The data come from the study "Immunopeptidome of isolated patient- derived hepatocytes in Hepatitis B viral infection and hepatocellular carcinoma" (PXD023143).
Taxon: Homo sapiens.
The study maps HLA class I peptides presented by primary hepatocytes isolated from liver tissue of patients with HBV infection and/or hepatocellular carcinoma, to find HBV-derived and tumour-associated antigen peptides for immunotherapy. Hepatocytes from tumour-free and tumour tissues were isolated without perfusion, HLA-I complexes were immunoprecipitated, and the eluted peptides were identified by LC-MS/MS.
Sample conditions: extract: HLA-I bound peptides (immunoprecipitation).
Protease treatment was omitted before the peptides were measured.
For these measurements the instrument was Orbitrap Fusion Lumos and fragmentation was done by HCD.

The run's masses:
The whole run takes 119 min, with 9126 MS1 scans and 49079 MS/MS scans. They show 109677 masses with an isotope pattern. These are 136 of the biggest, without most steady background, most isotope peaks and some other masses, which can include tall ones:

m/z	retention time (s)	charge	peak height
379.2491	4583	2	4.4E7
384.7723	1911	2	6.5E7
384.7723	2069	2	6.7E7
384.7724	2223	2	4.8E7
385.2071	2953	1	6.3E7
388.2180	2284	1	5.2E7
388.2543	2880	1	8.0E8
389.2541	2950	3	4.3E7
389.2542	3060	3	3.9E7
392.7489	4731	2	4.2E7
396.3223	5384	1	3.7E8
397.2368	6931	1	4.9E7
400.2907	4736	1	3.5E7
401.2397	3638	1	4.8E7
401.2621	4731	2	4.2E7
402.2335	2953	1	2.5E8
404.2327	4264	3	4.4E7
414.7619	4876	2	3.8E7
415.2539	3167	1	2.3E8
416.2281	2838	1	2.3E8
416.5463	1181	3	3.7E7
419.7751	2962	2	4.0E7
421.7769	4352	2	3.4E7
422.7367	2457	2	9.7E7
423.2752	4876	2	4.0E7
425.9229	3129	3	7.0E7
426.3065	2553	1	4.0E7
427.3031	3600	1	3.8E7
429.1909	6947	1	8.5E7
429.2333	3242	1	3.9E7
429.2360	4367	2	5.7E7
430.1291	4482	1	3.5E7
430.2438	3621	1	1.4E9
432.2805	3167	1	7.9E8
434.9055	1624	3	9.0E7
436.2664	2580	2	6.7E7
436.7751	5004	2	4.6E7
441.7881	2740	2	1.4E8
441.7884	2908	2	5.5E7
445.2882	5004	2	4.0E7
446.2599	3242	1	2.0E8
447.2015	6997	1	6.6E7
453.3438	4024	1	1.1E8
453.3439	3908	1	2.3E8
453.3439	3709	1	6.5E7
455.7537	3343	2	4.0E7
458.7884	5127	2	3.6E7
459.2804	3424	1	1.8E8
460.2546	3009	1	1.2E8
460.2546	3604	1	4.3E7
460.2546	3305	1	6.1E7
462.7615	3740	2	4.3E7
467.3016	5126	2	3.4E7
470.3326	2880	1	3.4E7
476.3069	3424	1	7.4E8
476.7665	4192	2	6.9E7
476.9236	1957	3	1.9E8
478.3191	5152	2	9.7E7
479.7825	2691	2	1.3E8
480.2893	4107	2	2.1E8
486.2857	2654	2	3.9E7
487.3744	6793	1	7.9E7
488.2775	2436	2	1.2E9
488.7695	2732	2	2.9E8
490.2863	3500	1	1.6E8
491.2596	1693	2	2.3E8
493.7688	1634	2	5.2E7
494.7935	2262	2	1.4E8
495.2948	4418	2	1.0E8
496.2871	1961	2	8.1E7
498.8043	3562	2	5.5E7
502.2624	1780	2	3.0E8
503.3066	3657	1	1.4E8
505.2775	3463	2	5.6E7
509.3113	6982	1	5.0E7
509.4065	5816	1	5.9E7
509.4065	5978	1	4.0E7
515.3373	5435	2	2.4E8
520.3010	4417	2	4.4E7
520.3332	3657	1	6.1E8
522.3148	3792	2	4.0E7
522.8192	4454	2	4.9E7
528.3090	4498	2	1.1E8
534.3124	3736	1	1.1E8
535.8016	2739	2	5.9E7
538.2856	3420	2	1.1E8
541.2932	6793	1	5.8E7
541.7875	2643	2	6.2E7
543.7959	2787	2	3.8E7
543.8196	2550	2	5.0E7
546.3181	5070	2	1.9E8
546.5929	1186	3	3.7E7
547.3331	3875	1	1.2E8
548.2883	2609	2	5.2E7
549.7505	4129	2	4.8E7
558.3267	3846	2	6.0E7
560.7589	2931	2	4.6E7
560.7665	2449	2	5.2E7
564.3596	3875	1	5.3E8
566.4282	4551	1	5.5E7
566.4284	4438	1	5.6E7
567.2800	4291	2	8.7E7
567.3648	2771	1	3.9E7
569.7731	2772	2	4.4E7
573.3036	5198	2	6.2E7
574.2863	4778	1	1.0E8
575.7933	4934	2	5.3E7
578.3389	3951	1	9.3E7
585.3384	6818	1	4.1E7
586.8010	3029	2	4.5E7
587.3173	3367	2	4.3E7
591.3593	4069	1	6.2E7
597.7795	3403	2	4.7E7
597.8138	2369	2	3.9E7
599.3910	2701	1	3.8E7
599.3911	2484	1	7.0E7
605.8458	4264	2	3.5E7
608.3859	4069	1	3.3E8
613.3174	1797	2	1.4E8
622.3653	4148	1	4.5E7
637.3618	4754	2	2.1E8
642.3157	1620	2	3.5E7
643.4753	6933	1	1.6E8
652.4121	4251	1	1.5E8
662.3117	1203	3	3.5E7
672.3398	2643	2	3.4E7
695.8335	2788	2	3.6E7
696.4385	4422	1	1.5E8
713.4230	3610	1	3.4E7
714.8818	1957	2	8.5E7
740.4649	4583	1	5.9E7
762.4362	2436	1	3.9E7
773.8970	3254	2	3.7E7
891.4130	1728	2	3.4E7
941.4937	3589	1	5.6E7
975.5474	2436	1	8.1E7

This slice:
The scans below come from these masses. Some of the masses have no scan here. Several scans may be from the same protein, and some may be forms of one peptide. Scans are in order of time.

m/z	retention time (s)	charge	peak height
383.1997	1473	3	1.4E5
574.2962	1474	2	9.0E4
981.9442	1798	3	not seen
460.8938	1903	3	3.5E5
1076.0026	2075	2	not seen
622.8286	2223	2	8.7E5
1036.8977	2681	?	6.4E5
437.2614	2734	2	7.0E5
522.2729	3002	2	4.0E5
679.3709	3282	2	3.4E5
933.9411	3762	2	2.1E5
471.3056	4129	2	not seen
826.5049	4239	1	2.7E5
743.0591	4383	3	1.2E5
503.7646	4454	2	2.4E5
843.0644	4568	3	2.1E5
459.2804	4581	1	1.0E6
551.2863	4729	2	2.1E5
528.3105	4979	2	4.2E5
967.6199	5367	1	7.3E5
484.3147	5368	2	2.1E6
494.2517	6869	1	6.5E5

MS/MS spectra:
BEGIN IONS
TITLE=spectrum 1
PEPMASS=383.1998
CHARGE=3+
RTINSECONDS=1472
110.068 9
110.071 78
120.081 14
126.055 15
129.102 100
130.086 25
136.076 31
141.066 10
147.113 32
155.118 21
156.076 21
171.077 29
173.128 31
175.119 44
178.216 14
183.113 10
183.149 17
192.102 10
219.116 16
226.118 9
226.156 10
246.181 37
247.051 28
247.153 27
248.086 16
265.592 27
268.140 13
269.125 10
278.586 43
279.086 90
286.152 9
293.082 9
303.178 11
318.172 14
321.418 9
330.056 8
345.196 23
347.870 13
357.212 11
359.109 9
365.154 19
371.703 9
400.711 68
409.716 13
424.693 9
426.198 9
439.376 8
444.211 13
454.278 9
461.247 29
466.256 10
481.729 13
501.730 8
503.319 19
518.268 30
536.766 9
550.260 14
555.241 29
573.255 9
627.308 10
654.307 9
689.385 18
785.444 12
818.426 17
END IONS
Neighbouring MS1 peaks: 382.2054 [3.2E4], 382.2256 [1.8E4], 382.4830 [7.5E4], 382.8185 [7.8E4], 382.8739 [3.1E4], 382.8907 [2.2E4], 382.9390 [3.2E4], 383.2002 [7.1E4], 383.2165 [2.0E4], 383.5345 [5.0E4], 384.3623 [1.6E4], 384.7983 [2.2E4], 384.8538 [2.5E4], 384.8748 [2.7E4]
Best match: ESIEGEKEVK
Estimated probability: 98%
Other candidates: -
Protein: Chromodomain-helicase-DNA-binding protein 4 (CHD4, Q14839)
Ion assignments:
129.10	y(1)-H2O+
130.09	y(1)-NH3+
147.11	y(1)+
246.18	y(2)+
345.20	y(6)++
357.21	y(3)-H2O+
400.71	y(7)-H2O++
409.72	y(7)++
444.21	int EGEK
466.26	y(8)++
503.32	y(4)+
689.39	y(6)+
818.43	y(7)+

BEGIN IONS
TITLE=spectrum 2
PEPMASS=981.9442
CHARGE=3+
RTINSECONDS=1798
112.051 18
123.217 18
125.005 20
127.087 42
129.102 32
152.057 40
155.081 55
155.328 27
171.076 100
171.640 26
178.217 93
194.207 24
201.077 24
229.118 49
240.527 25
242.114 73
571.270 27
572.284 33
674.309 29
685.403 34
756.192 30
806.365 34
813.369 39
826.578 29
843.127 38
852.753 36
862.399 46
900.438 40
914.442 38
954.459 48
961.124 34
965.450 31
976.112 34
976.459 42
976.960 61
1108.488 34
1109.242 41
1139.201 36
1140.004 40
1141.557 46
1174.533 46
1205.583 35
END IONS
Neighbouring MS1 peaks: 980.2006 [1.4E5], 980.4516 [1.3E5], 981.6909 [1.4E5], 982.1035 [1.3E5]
Best match: none found

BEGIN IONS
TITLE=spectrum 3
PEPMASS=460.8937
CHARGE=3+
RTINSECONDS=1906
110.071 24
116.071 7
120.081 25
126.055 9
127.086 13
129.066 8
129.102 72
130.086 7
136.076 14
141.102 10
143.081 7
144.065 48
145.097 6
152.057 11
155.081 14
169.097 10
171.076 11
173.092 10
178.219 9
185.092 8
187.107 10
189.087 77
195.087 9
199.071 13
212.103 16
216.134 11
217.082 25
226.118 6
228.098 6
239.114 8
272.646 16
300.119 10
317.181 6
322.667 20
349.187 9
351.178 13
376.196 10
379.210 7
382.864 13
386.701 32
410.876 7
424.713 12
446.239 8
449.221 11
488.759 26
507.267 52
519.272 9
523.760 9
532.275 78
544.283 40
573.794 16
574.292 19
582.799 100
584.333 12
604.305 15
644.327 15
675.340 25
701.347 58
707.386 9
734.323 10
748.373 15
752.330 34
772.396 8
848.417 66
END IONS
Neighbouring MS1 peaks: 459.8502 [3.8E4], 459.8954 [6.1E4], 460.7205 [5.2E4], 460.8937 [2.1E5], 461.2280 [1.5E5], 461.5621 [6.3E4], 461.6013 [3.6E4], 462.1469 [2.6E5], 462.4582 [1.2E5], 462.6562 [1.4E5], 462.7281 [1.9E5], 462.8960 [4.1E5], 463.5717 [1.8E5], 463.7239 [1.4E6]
Best match: DTTSKFGHGRFQ
Estimated probability: 99%
Other candidates: -
Protein: Large ribosomal subunit protein uL3 (RPL3, P39023) (or a close relative)
Ion assignments:
110.07	H immonium
120.08	F immonium
129.07	y(1)-H2O+
189.09	a(2)+
195.09	int GH
199.07	b(2)-H2O+
216.13	int SK
217.08	b(2)+
300.12	b(3)-H2O+
317.18	int TSK
322.67	y(5)++
351.18	y(6)++
424.71	y(7)++
488.76	y(8)++
507.27	y(4)+
523.76	y(9)-NH3++
532.28	y(9)++
573.79	y(10)-H2O++
574.29	y(10)-H2O++ M+1
582.80	y(10)++
644.33	y(5)+
701.35	y(6)+
848.42	y(7)+

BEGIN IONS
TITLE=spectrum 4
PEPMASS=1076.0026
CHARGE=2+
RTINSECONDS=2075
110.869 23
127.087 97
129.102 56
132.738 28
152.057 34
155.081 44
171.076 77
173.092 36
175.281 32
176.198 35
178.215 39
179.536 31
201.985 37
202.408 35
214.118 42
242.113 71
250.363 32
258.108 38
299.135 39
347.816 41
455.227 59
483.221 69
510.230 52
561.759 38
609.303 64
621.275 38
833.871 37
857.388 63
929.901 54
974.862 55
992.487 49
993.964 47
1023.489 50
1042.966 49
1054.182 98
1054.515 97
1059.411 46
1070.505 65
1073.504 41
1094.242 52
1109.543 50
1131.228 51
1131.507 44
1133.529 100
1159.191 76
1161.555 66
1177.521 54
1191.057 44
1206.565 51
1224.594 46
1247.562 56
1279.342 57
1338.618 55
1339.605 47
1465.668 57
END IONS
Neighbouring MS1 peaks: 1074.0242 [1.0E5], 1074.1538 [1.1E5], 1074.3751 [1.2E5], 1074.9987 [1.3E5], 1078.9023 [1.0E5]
Best match: no confident match

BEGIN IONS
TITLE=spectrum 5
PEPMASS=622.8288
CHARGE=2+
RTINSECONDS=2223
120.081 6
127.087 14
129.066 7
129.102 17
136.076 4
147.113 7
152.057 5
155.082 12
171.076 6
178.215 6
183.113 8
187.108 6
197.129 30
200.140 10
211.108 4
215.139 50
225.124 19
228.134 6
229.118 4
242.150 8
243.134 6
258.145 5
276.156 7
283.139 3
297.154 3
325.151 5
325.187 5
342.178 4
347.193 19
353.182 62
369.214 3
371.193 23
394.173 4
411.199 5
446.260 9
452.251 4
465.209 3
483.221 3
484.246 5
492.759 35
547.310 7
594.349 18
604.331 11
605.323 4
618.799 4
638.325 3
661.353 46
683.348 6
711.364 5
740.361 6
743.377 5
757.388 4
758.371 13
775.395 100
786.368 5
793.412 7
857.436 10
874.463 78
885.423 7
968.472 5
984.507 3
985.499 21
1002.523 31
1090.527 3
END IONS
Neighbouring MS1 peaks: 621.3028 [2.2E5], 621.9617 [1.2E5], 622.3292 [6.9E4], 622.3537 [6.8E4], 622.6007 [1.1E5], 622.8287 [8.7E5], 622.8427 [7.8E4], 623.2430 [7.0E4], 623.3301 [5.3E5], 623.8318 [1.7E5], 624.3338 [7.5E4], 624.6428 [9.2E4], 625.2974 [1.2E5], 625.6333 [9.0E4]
Best match: EIQVNGGTVAEK
Estimated probability: 99%
Other candidates: -
Protein: Large ribosomal subunit protein uL3 (RPL3, P39023)
Ion assignments:
129.10	y(1)-H2O+
147.11	y(1)+
200.14	int QV-CO
215.14	a(2)+
225.12	b(2)-H2O+
228.13	int QV
242.15	int IQ
243.13	b(2)+
258.15	y(2)-H2O+
276.16	y(2)+
342.18	int QVN
347.19	y(3)+
353.18	b(3)-H2O+
371.19	b(3)+
446.26	y(4)+
452.25	b(4)-H2O+
492.76	y(10)-H2O++
547.31	y(5)+
604.33	y(6)+
661.35	y(7)+
757.39	y(8)-H2O+
758.37	y(8)-NH3+
775.40	y(8)+
857.44	y(9)-NH3+
874.46	y(9)+
984.51	y(10)-H2O+
985.50	y(10)-NH3+
1002.52	y(10)+

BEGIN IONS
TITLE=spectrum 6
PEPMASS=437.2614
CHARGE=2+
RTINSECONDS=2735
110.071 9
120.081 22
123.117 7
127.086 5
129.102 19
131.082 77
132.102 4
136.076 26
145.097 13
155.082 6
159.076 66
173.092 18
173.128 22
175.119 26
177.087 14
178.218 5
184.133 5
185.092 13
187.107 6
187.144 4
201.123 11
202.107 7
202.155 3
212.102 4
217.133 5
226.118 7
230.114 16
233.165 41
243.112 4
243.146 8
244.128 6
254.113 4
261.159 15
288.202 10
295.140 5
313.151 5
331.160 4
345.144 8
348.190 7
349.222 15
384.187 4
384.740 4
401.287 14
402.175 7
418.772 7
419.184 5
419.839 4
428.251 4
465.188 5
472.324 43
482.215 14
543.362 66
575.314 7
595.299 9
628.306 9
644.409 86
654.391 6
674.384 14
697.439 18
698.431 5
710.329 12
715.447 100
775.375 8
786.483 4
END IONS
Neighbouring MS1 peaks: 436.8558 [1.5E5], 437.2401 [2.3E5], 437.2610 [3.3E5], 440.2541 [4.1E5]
Best match: SAATAALLR
Estimated probability: 99%
Other candidates: -
Protein: Membrane progestin receptor beta (PAQR8, Q8TEZ7)
Ion assignments:
131.08	a(2)+
145.10	int AT-CO
155.08	int AT-H2O
159.08	b(2)+
173.09	int AT
175.12	y(1)+
212.10	b(3)-H2O+
226.12	int AAT-H2O
230.11	b(3)+
244.13	int AAT
288.20	y(2)+
313.15	b(4)-H2O+
331.16	b(4)+
349.22	y(7)-H2O++
384.19	b(5)-H2O+
384.74	y(8)-H2O++
401.29	y(3)+
428.25	prec-H2O++
472.32	y(4)+
543.36	y(5)+
644.41	y(6)+
697.44	y(7)-H2O+
715.45	y(7)+
786.48	y(8)+

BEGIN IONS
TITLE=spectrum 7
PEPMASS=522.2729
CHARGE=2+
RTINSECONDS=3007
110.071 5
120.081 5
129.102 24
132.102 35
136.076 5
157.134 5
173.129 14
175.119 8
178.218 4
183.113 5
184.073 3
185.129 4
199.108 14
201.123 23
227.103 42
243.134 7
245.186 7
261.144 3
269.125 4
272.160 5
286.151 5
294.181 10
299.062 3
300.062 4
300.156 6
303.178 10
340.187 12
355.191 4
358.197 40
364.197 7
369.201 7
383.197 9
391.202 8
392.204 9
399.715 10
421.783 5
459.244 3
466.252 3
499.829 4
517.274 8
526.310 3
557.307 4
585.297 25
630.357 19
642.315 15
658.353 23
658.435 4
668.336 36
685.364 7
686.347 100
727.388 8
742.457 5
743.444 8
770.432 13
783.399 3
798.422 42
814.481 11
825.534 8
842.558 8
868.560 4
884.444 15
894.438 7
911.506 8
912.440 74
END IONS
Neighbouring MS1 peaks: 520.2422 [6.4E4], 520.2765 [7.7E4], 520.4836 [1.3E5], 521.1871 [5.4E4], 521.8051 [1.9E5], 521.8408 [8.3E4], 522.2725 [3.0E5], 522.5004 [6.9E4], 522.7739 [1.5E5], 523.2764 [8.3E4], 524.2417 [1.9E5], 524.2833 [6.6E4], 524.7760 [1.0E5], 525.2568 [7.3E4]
Best match: ERIGETPEL
Estimated probability: 99%
Other candidates: -
Protein: tRNA wybutosine-synthesizing protein 4 (LCMT2, O60294)
Ion assignments:
132.10	y(1)+
199.11	int TP
227.10	int PE
243.13	y(2)-H2O+
261.14	y(2)+
269.13	b(2)-NH3+
286.15	b(2)+
300.16	int IGE
340.19	y(3)-H2O+
358.20	y(3)+
383.20	b(7)-H2O++
392.20	b(7)++
459.24	y(4)+
557.31	a(5)+
585.30	b(5)+
658.35	a(6)+
668.34	b(6)-H2O+
686.35	b(6)+
783.40	b(7)+
884.44	a(8)+
894.44	b(8)-H2O+
912.44	b(8)+

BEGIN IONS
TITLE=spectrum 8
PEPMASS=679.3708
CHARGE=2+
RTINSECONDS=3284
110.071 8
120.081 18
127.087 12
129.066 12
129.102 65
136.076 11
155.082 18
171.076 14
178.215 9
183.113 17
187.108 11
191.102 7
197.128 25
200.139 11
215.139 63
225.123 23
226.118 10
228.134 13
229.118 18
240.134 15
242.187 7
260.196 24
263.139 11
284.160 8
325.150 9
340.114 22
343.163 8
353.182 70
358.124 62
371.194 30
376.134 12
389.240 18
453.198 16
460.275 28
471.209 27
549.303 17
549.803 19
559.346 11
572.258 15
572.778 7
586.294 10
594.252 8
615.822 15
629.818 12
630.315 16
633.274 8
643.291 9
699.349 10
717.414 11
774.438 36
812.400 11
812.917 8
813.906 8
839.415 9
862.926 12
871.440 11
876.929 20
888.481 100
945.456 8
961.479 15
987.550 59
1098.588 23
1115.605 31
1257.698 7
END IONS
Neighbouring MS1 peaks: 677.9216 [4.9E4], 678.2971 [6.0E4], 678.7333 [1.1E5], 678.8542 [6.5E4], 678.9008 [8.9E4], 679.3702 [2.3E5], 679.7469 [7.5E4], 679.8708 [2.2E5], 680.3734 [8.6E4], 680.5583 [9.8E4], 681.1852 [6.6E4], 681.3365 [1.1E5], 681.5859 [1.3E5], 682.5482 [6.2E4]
Relative to scan 5, the neutral mass is about 113.08 Da heavier. Shared peaks include scan 5's b(3)+. Moved by the same mass: that scan's y(1)+ to 260.20 (y(2)+ here), y(2)+ to 389.24 (y(3)+ here), y(3)+ to 460.28 (y(4)+ here), y(4)+ to 559.35 (y(5)+ here), y(6)+ to 717.41 (y(7)+ here).
Best match: EIQVNGGTVAEKL
Estimated probability: 99%
Other candidates: -
Protein: Large ribosomal subunit protein uL3 (RPL3, P39023)
Ion assignments:
200.14	int QV-CO
215.14	a(2)+
225.12	b(2)-H2O+
228.13	int QV
242.19	y(2)-H2O+
260.20	y(2)+
353.18	b(3)-H2O+
371.19	b(3)+
389.24	y(3)+
460.28	y(4)+
549.30	y(11)-H2O++
549.80	y(11)-H2O++ M+1
559.35	y(5)+
717.41	y(7)+
774.44	y(8)+
888.48	y(9)+
987.55	y(10)+
1098.59	y(11)-NH3+
1115.61	y(11)+

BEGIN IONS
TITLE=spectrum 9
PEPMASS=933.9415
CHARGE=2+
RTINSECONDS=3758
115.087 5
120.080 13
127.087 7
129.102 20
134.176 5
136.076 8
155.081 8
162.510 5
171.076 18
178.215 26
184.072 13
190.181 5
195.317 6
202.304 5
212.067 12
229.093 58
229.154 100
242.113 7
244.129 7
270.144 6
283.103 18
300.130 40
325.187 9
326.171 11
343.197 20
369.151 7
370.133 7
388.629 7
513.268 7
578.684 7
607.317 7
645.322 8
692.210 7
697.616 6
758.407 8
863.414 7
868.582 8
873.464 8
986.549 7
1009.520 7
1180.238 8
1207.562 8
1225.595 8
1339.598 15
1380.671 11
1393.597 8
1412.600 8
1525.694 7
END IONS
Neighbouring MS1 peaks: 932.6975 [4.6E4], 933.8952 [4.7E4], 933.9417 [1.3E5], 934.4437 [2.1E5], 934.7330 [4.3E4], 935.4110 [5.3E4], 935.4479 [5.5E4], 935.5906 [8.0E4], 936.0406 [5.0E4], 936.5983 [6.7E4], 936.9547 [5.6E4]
Best match: NNASTDYDLSDKSINPL
Estimated probability: 90%
Other candidates: -
Protein: Large ribosomal subunit protein uL3 (RPL3, P39023)
Ion assignments:
136.08	Y immonium
212.07	b(2)-NH3+
229.09	b(2)+
229.15	y(2)+
244.13	int DK
283.10	b(3)-NH3+
300.13	b(3)+
325.19	y(3)-H2O+
326.17	y(3)-NH3+
343.20	y(3)+
369.15	b(4)-H2O+
370.13	b(4)-NH3+
873.46	y(8)+
986.55	y(9)+
1393.60	b(13)-H2O+

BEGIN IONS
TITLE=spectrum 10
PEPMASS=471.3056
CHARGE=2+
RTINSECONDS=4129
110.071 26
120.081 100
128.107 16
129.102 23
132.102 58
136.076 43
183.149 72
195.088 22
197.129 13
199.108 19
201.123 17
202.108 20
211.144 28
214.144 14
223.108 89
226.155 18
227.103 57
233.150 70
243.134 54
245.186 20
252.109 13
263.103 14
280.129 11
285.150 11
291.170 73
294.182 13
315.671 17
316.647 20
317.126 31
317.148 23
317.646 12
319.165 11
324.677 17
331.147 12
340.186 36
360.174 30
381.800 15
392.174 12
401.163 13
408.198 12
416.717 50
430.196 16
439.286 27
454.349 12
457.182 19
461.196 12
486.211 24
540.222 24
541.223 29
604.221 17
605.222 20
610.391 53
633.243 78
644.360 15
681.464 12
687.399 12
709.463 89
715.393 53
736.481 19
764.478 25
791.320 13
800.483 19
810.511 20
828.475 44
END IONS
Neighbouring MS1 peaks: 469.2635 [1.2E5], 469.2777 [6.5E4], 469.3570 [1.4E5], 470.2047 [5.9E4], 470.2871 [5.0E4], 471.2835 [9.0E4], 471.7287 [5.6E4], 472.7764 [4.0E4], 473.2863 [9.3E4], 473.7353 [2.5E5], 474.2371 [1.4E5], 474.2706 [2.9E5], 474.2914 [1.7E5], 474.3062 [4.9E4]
Best match: KPSIIAVTL
Estimated probability: 95%
Other candidates: -
Protein: Protein diaphanous homolog 2 (DIAPH2, O60879)
Ion assignments:
132.10	y(1)+
226.16	b(2)+
233.15	y(2)+
610.39	b(6)+
681.46	a(7)+
709.46	b(7)+
810.51	b(8)+

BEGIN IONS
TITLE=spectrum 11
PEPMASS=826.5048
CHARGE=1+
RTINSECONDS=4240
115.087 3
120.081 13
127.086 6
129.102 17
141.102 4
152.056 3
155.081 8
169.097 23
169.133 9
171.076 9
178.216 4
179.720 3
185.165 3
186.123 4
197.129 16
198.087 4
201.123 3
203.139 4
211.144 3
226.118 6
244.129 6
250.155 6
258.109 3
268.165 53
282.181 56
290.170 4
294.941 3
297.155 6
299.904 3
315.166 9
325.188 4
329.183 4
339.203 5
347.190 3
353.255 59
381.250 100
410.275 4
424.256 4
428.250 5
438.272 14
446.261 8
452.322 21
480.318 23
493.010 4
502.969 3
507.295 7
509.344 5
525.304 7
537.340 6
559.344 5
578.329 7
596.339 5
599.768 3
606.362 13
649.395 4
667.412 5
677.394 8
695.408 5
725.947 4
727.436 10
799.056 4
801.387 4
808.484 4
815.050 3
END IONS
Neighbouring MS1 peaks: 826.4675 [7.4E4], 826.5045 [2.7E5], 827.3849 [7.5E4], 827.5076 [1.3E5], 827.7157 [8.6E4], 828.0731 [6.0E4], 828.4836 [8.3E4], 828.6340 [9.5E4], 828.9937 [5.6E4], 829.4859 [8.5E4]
Best match: VPAIVGSAL
Estimated probability: 99%
Other candidates: -
Protein: Monocyte to macrophage differentiation factor (MMD, Q15546)
Ion assignments:
141.10	int PA-CO
169.10	int PA
169.13	a(2)+
197.13	b(2)+
203.14	y(2)+
226.12	int VGS-H2O
244.13	int VGS
268.17	b(3)+
282.18	int PAI
290.17	y(3)+
315.17	int VGSA
329.18	y(4)-H2O+
347.19	y(4)+
353.26	a(4)+
381.25	b(4)+
428.25	y(5)-H2O+
438.27	int PAIVG
446.26	y(5)+
452.32	a(5)+
480.32	b(5)+
509.34	a(6)+
525.30	int PAIVGS
537.34	b(6)+
559.34	y(6)+
606.36	b(7)-H2O+
667.41	a(8)+
677.39	b(8)-H2O+
695.41	b(8)+
727.44	y(8)+
808.48	prec-H2O+

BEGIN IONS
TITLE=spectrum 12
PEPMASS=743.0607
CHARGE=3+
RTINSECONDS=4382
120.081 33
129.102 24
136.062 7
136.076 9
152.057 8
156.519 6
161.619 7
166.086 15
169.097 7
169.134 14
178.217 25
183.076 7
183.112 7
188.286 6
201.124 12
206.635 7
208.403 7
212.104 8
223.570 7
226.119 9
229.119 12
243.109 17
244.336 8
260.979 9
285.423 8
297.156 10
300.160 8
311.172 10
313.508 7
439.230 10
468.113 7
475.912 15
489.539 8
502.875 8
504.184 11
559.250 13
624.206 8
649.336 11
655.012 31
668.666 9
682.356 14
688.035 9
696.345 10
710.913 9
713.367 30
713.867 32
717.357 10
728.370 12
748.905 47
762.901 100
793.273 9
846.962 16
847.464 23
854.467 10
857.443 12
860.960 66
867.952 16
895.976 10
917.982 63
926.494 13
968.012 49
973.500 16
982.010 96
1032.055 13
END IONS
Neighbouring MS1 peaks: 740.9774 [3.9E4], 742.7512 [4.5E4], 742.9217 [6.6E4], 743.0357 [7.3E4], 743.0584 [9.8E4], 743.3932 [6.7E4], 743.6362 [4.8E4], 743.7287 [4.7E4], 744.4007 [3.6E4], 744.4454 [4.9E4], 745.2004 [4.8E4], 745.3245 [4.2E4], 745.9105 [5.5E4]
Best match: LDWARERLEQQVPVNQVF
Estimated probability: 90%
Other candidates: -
Protein: Large ribosomal subunit protein uL3 (RPL3, P39023)
Ion assignments:
120.08	F immonium
166.09	y(1)+
201.12	a(2)+
229.12	b(2)+
243.11	int NQ
311.17	int PVN
439.23	int PVNQ
649.34	b(10)++
713.37	b(11)++
713.87	b(11)++ M+1
762.90	b(12)++
860.96	b(14)++
917.98	b(15)++
973.50	b(16)-NH3++
982.01	b(16)++

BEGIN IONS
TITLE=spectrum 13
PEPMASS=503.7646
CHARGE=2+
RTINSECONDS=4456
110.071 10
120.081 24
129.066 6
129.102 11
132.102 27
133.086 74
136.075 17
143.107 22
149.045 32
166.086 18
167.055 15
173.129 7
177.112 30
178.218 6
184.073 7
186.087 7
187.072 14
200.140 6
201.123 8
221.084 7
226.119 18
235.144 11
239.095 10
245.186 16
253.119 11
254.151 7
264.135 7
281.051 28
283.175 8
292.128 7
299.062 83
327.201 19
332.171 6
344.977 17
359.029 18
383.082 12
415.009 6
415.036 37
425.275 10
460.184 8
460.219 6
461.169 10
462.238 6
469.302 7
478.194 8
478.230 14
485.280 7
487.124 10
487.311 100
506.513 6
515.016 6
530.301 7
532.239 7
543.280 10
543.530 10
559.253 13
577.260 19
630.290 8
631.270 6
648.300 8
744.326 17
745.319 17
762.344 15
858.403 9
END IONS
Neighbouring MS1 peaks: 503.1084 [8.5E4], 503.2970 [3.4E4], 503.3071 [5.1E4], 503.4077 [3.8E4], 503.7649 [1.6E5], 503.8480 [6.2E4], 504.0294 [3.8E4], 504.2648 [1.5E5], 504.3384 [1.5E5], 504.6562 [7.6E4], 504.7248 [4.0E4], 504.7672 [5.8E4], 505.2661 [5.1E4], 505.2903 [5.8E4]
Best match: QYGEVANLL
Estimated probability: 99%
Other candidates: -
Protein: Vacuolar protein sorting-associated protein 53 homolog (VPS53, Q5VIR6)
Ion assignments:
132.10	y(1)+
136.08	Y immonium
245.19	y(2)+
264.14	a(2)+
292.13	b(2)+
460.18	b(4)-H2O+
461.17	b(4)-NH3+
478.19	b(4)+
559.25	b(5)-H2O+
577.26	b(5)+
630.29	b(6)-H2O+
631.27	b(6)-NH3+
648.30	b(6)+
744.33	b(7)-H2O+
745.32	b(7)-NH3+
762.34	b(7)+
858.40	b(8)-NH3+

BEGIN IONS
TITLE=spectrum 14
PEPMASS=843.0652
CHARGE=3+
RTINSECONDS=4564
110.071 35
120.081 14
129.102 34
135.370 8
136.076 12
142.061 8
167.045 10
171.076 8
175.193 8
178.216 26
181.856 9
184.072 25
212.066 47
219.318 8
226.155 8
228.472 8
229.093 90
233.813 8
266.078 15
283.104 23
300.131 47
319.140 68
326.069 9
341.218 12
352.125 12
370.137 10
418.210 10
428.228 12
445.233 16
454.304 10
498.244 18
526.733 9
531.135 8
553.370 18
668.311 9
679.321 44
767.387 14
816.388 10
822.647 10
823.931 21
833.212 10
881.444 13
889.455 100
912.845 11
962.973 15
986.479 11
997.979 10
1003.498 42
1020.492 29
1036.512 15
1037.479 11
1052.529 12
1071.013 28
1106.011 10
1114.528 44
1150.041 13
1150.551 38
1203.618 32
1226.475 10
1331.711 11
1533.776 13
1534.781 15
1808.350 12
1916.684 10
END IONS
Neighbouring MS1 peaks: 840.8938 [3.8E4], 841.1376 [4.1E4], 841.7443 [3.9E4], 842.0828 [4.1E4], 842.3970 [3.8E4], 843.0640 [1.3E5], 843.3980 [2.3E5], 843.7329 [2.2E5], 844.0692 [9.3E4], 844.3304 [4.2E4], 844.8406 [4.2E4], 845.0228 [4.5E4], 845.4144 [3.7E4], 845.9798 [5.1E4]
Compared with scan 9, this peptide measures about 660.31 Da heavier. Recurring here: scan 9's b(2)+ and b(3)+. Shifted by that mass: scan 9's y(2)+ to 889.46 (y(8)+ here), y(3)+ to 1003.50 (y(9)+ here), y(8)+ to 1533.78 (y(14)+ here).
Best match: NNASTDYDLSDKSINPLGGFVHY
Estimated probability: 99%
Other candidates: -
Protein: Large ribosomal subunit protein uL3 (RPL3, P39023)
Ion assignments:
110.07	H immonium
120.08	F immonium
136.08	Y immonium
212.07	b(2)-NH3+
229.09	b(2)+
283.10	b(3)-NH3+
300.13	b(3)+
319.14	y(2)+
370.14	b(4)-NH3+
418.21	y(3)+
445.23	y(8)++
679.32	y(6)+
767.39	y(14)++
823.93	y(15)++
881.44	y(16)++
889.46	y(8)+
962.97	y(17)++
986.48	y(9)-NH3+
1003.50	y(9)+
1020.49	y(18)++
1071.01	y(19)++
1106.01	y(20)-NH3++
1114.53	y(20)++
1150.04	y(21)++
1203.62	y(11)+
1331.71	y(12)+
1533.78	y(14)+
1534.78	y(14)+ M+1

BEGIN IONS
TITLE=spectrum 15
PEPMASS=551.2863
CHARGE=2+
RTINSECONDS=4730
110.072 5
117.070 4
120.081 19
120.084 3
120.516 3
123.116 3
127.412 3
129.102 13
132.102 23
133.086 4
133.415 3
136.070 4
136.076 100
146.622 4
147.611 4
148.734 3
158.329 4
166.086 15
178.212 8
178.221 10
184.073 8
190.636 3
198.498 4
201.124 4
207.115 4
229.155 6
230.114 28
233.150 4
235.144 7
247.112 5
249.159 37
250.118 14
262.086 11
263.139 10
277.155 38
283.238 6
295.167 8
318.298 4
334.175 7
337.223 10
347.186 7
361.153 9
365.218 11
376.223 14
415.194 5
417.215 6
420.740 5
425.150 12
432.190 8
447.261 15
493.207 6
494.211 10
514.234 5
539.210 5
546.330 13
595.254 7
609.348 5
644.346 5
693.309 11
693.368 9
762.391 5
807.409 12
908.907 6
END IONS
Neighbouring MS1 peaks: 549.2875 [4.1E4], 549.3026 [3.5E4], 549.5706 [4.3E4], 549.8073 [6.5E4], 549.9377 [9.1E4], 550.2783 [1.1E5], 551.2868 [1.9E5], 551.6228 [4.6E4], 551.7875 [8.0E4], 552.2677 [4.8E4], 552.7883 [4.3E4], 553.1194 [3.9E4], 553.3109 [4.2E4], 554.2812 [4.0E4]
Best match: IYVAVM[+15.9949]NYL
Estimated probability: 99%
Other candidates: -
Protein: 5'-3' exonuclease PLD3 (PLD3, Q8IV08)
Ion assignments:
132.10	y(1)+
136.08	Y immonium
235.14	int YV-CO
247.11	int VM[+15.9949]
249.16	a(2)+
262.09	int M[+15.9949]N
263.14	int YV
277.16	b(2)+
295.17	y(2)+
334.18	int YVA
361.15	int VM[+15.9949]N
376.22	b(3)+
417.22	int VAVM[+15.9949]
425.15	int M[+15.9949]NY
432.19	int AVM[+15.9949]N
447.26	b(4)+
546.33	b(5)+
693.37	b(6)+
807.41	b(7)+

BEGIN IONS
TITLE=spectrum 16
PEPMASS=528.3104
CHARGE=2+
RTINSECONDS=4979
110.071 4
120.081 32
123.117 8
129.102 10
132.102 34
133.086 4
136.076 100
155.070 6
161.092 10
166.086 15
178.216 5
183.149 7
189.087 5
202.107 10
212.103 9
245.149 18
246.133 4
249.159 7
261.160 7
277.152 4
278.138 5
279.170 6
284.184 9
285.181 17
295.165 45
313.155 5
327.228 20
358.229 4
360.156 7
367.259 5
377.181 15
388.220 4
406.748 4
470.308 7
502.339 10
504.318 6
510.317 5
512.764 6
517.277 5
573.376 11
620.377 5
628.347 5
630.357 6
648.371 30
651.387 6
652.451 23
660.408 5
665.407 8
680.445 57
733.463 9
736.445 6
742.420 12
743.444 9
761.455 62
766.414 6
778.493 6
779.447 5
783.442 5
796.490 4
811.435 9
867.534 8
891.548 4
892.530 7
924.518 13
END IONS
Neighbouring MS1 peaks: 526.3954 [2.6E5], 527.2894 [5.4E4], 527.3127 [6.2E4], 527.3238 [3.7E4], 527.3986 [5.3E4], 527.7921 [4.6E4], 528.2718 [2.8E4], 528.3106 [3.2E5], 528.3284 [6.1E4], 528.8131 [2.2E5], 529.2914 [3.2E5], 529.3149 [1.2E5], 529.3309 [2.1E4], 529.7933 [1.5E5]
Best match: TSAKFLLYL
Estimated probability: 99%
Other candidates: -
Protein: Ferroportin (SLC40A1, Q9NP59)
Ion assignments:
120.08	F immonium
132.10	y(1)+
136.08	Y immonium
161.09	a(2)+
189.09	b(2)+
261.16	int FL
277.15	y(2)-H2O+
295.17	y(2)+
388.22	b(4)+
502.34	int KFLL
517.28	b(5)-H2O+
620.38	a(6)+
630.36	b(6)-H2O+
648.37	b(6)+
733.46	a(7)+
743.44	b(7)-H2O+
761.46	b(7)+
796.49	y(6)+
867.53	y(7)+
924.52	b(8)+

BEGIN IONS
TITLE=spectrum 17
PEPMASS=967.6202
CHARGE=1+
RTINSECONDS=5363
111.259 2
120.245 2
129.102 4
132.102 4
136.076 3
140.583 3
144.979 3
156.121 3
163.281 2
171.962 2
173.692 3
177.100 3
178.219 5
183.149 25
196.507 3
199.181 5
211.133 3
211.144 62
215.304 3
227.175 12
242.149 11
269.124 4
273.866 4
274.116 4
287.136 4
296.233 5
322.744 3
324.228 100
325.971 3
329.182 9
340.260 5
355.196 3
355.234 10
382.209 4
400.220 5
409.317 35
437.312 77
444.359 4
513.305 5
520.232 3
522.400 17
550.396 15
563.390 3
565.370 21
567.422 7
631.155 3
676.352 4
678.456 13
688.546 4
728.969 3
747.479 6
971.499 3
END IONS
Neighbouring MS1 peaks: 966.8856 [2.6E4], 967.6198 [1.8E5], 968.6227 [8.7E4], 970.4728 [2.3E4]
Best match: IPIILQSAL
Estimated probability: 98%
Other candidates: -
Protein: Protein transport protein Sec61 subunit alpha isoform 1 (SEC61A1, P61619) (or a close relative)
Ion assignments:
132.10	y(1)+
183.15	a(2)+
199.18	int II-CO
211.14	b(2)+
227.18	int II
242.15	int LQ
269.12	int QSA-H2O
287.14	int QSA
296.23	a(3)+
324.23	b(3)+
329.18	int LQS
340.26	int IIL
355.23	int ILQ
400.22	y(4)-H2O+
409.32	a(4)+
437.31	b(4)+
513.31	y(5)-H2O+
522.40	a(5)+
550.40	b(5)+
565.37	int PIILQ
678.46	b(6)+
747.48	b(7)-H2O+

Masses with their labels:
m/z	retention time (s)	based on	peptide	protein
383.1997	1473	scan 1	ESIEGEKEVK	CHD4
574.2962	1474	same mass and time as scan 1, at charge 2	ESIEGEKEVK	CHD4
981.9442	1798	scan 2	not assigned	-
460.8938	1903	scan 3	DTTSKFGHGRFQ	RPL3 (or a close relative)
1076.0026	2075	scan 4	not assigned	-
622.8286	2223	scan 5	EIQVNGGTVAEK	RPL3
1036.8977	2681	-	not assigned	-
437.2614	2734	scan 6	SAATAALLR	PAQR8
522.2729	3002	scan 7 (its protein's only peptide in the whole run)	ERIGETPEL	LCMT2 (rests on one peptide)
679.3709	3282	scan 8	EIQVNGGTVAEKL	RPL3
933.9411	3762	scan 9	NNASTDYDLSDKSINPL	RPL3
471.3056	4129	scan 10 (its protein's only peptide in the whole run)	KPSIIAVTL	DIAPH2 (rests on one peptide)
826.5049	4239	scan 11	VPAIVGSAL	MMD
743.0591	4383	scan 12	LDWARERLEQQVPVNQVF	RPL3
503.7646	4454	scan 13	QYGEVANLL	VPS53
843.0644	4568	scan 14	NNASTDYDLSDKSINPLGGFVHY	RPL3
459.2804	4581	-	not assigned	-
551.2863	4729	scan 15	IYVAVM[+15.9949]NYL	PLD3
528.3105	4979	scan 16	TSAKFLLYL	SLC40A1
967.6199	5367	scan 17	IPIILQSAL	SEC61A1 (or a close relative)
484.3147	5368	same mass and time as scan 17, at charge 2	IPIILQSAL	SEC61A1 (or a close relative)
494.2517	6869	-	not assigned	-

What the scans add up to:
- Scans 3, 5, 8, 9, 12 and 14: 6 peptides of Large ribosomal subunit protein uL3 (RPL3, P39023). These scans cover residues 182-211, 301-323 and 369-380 of its 403 residues. 1 of the peptides could also come from a close relative.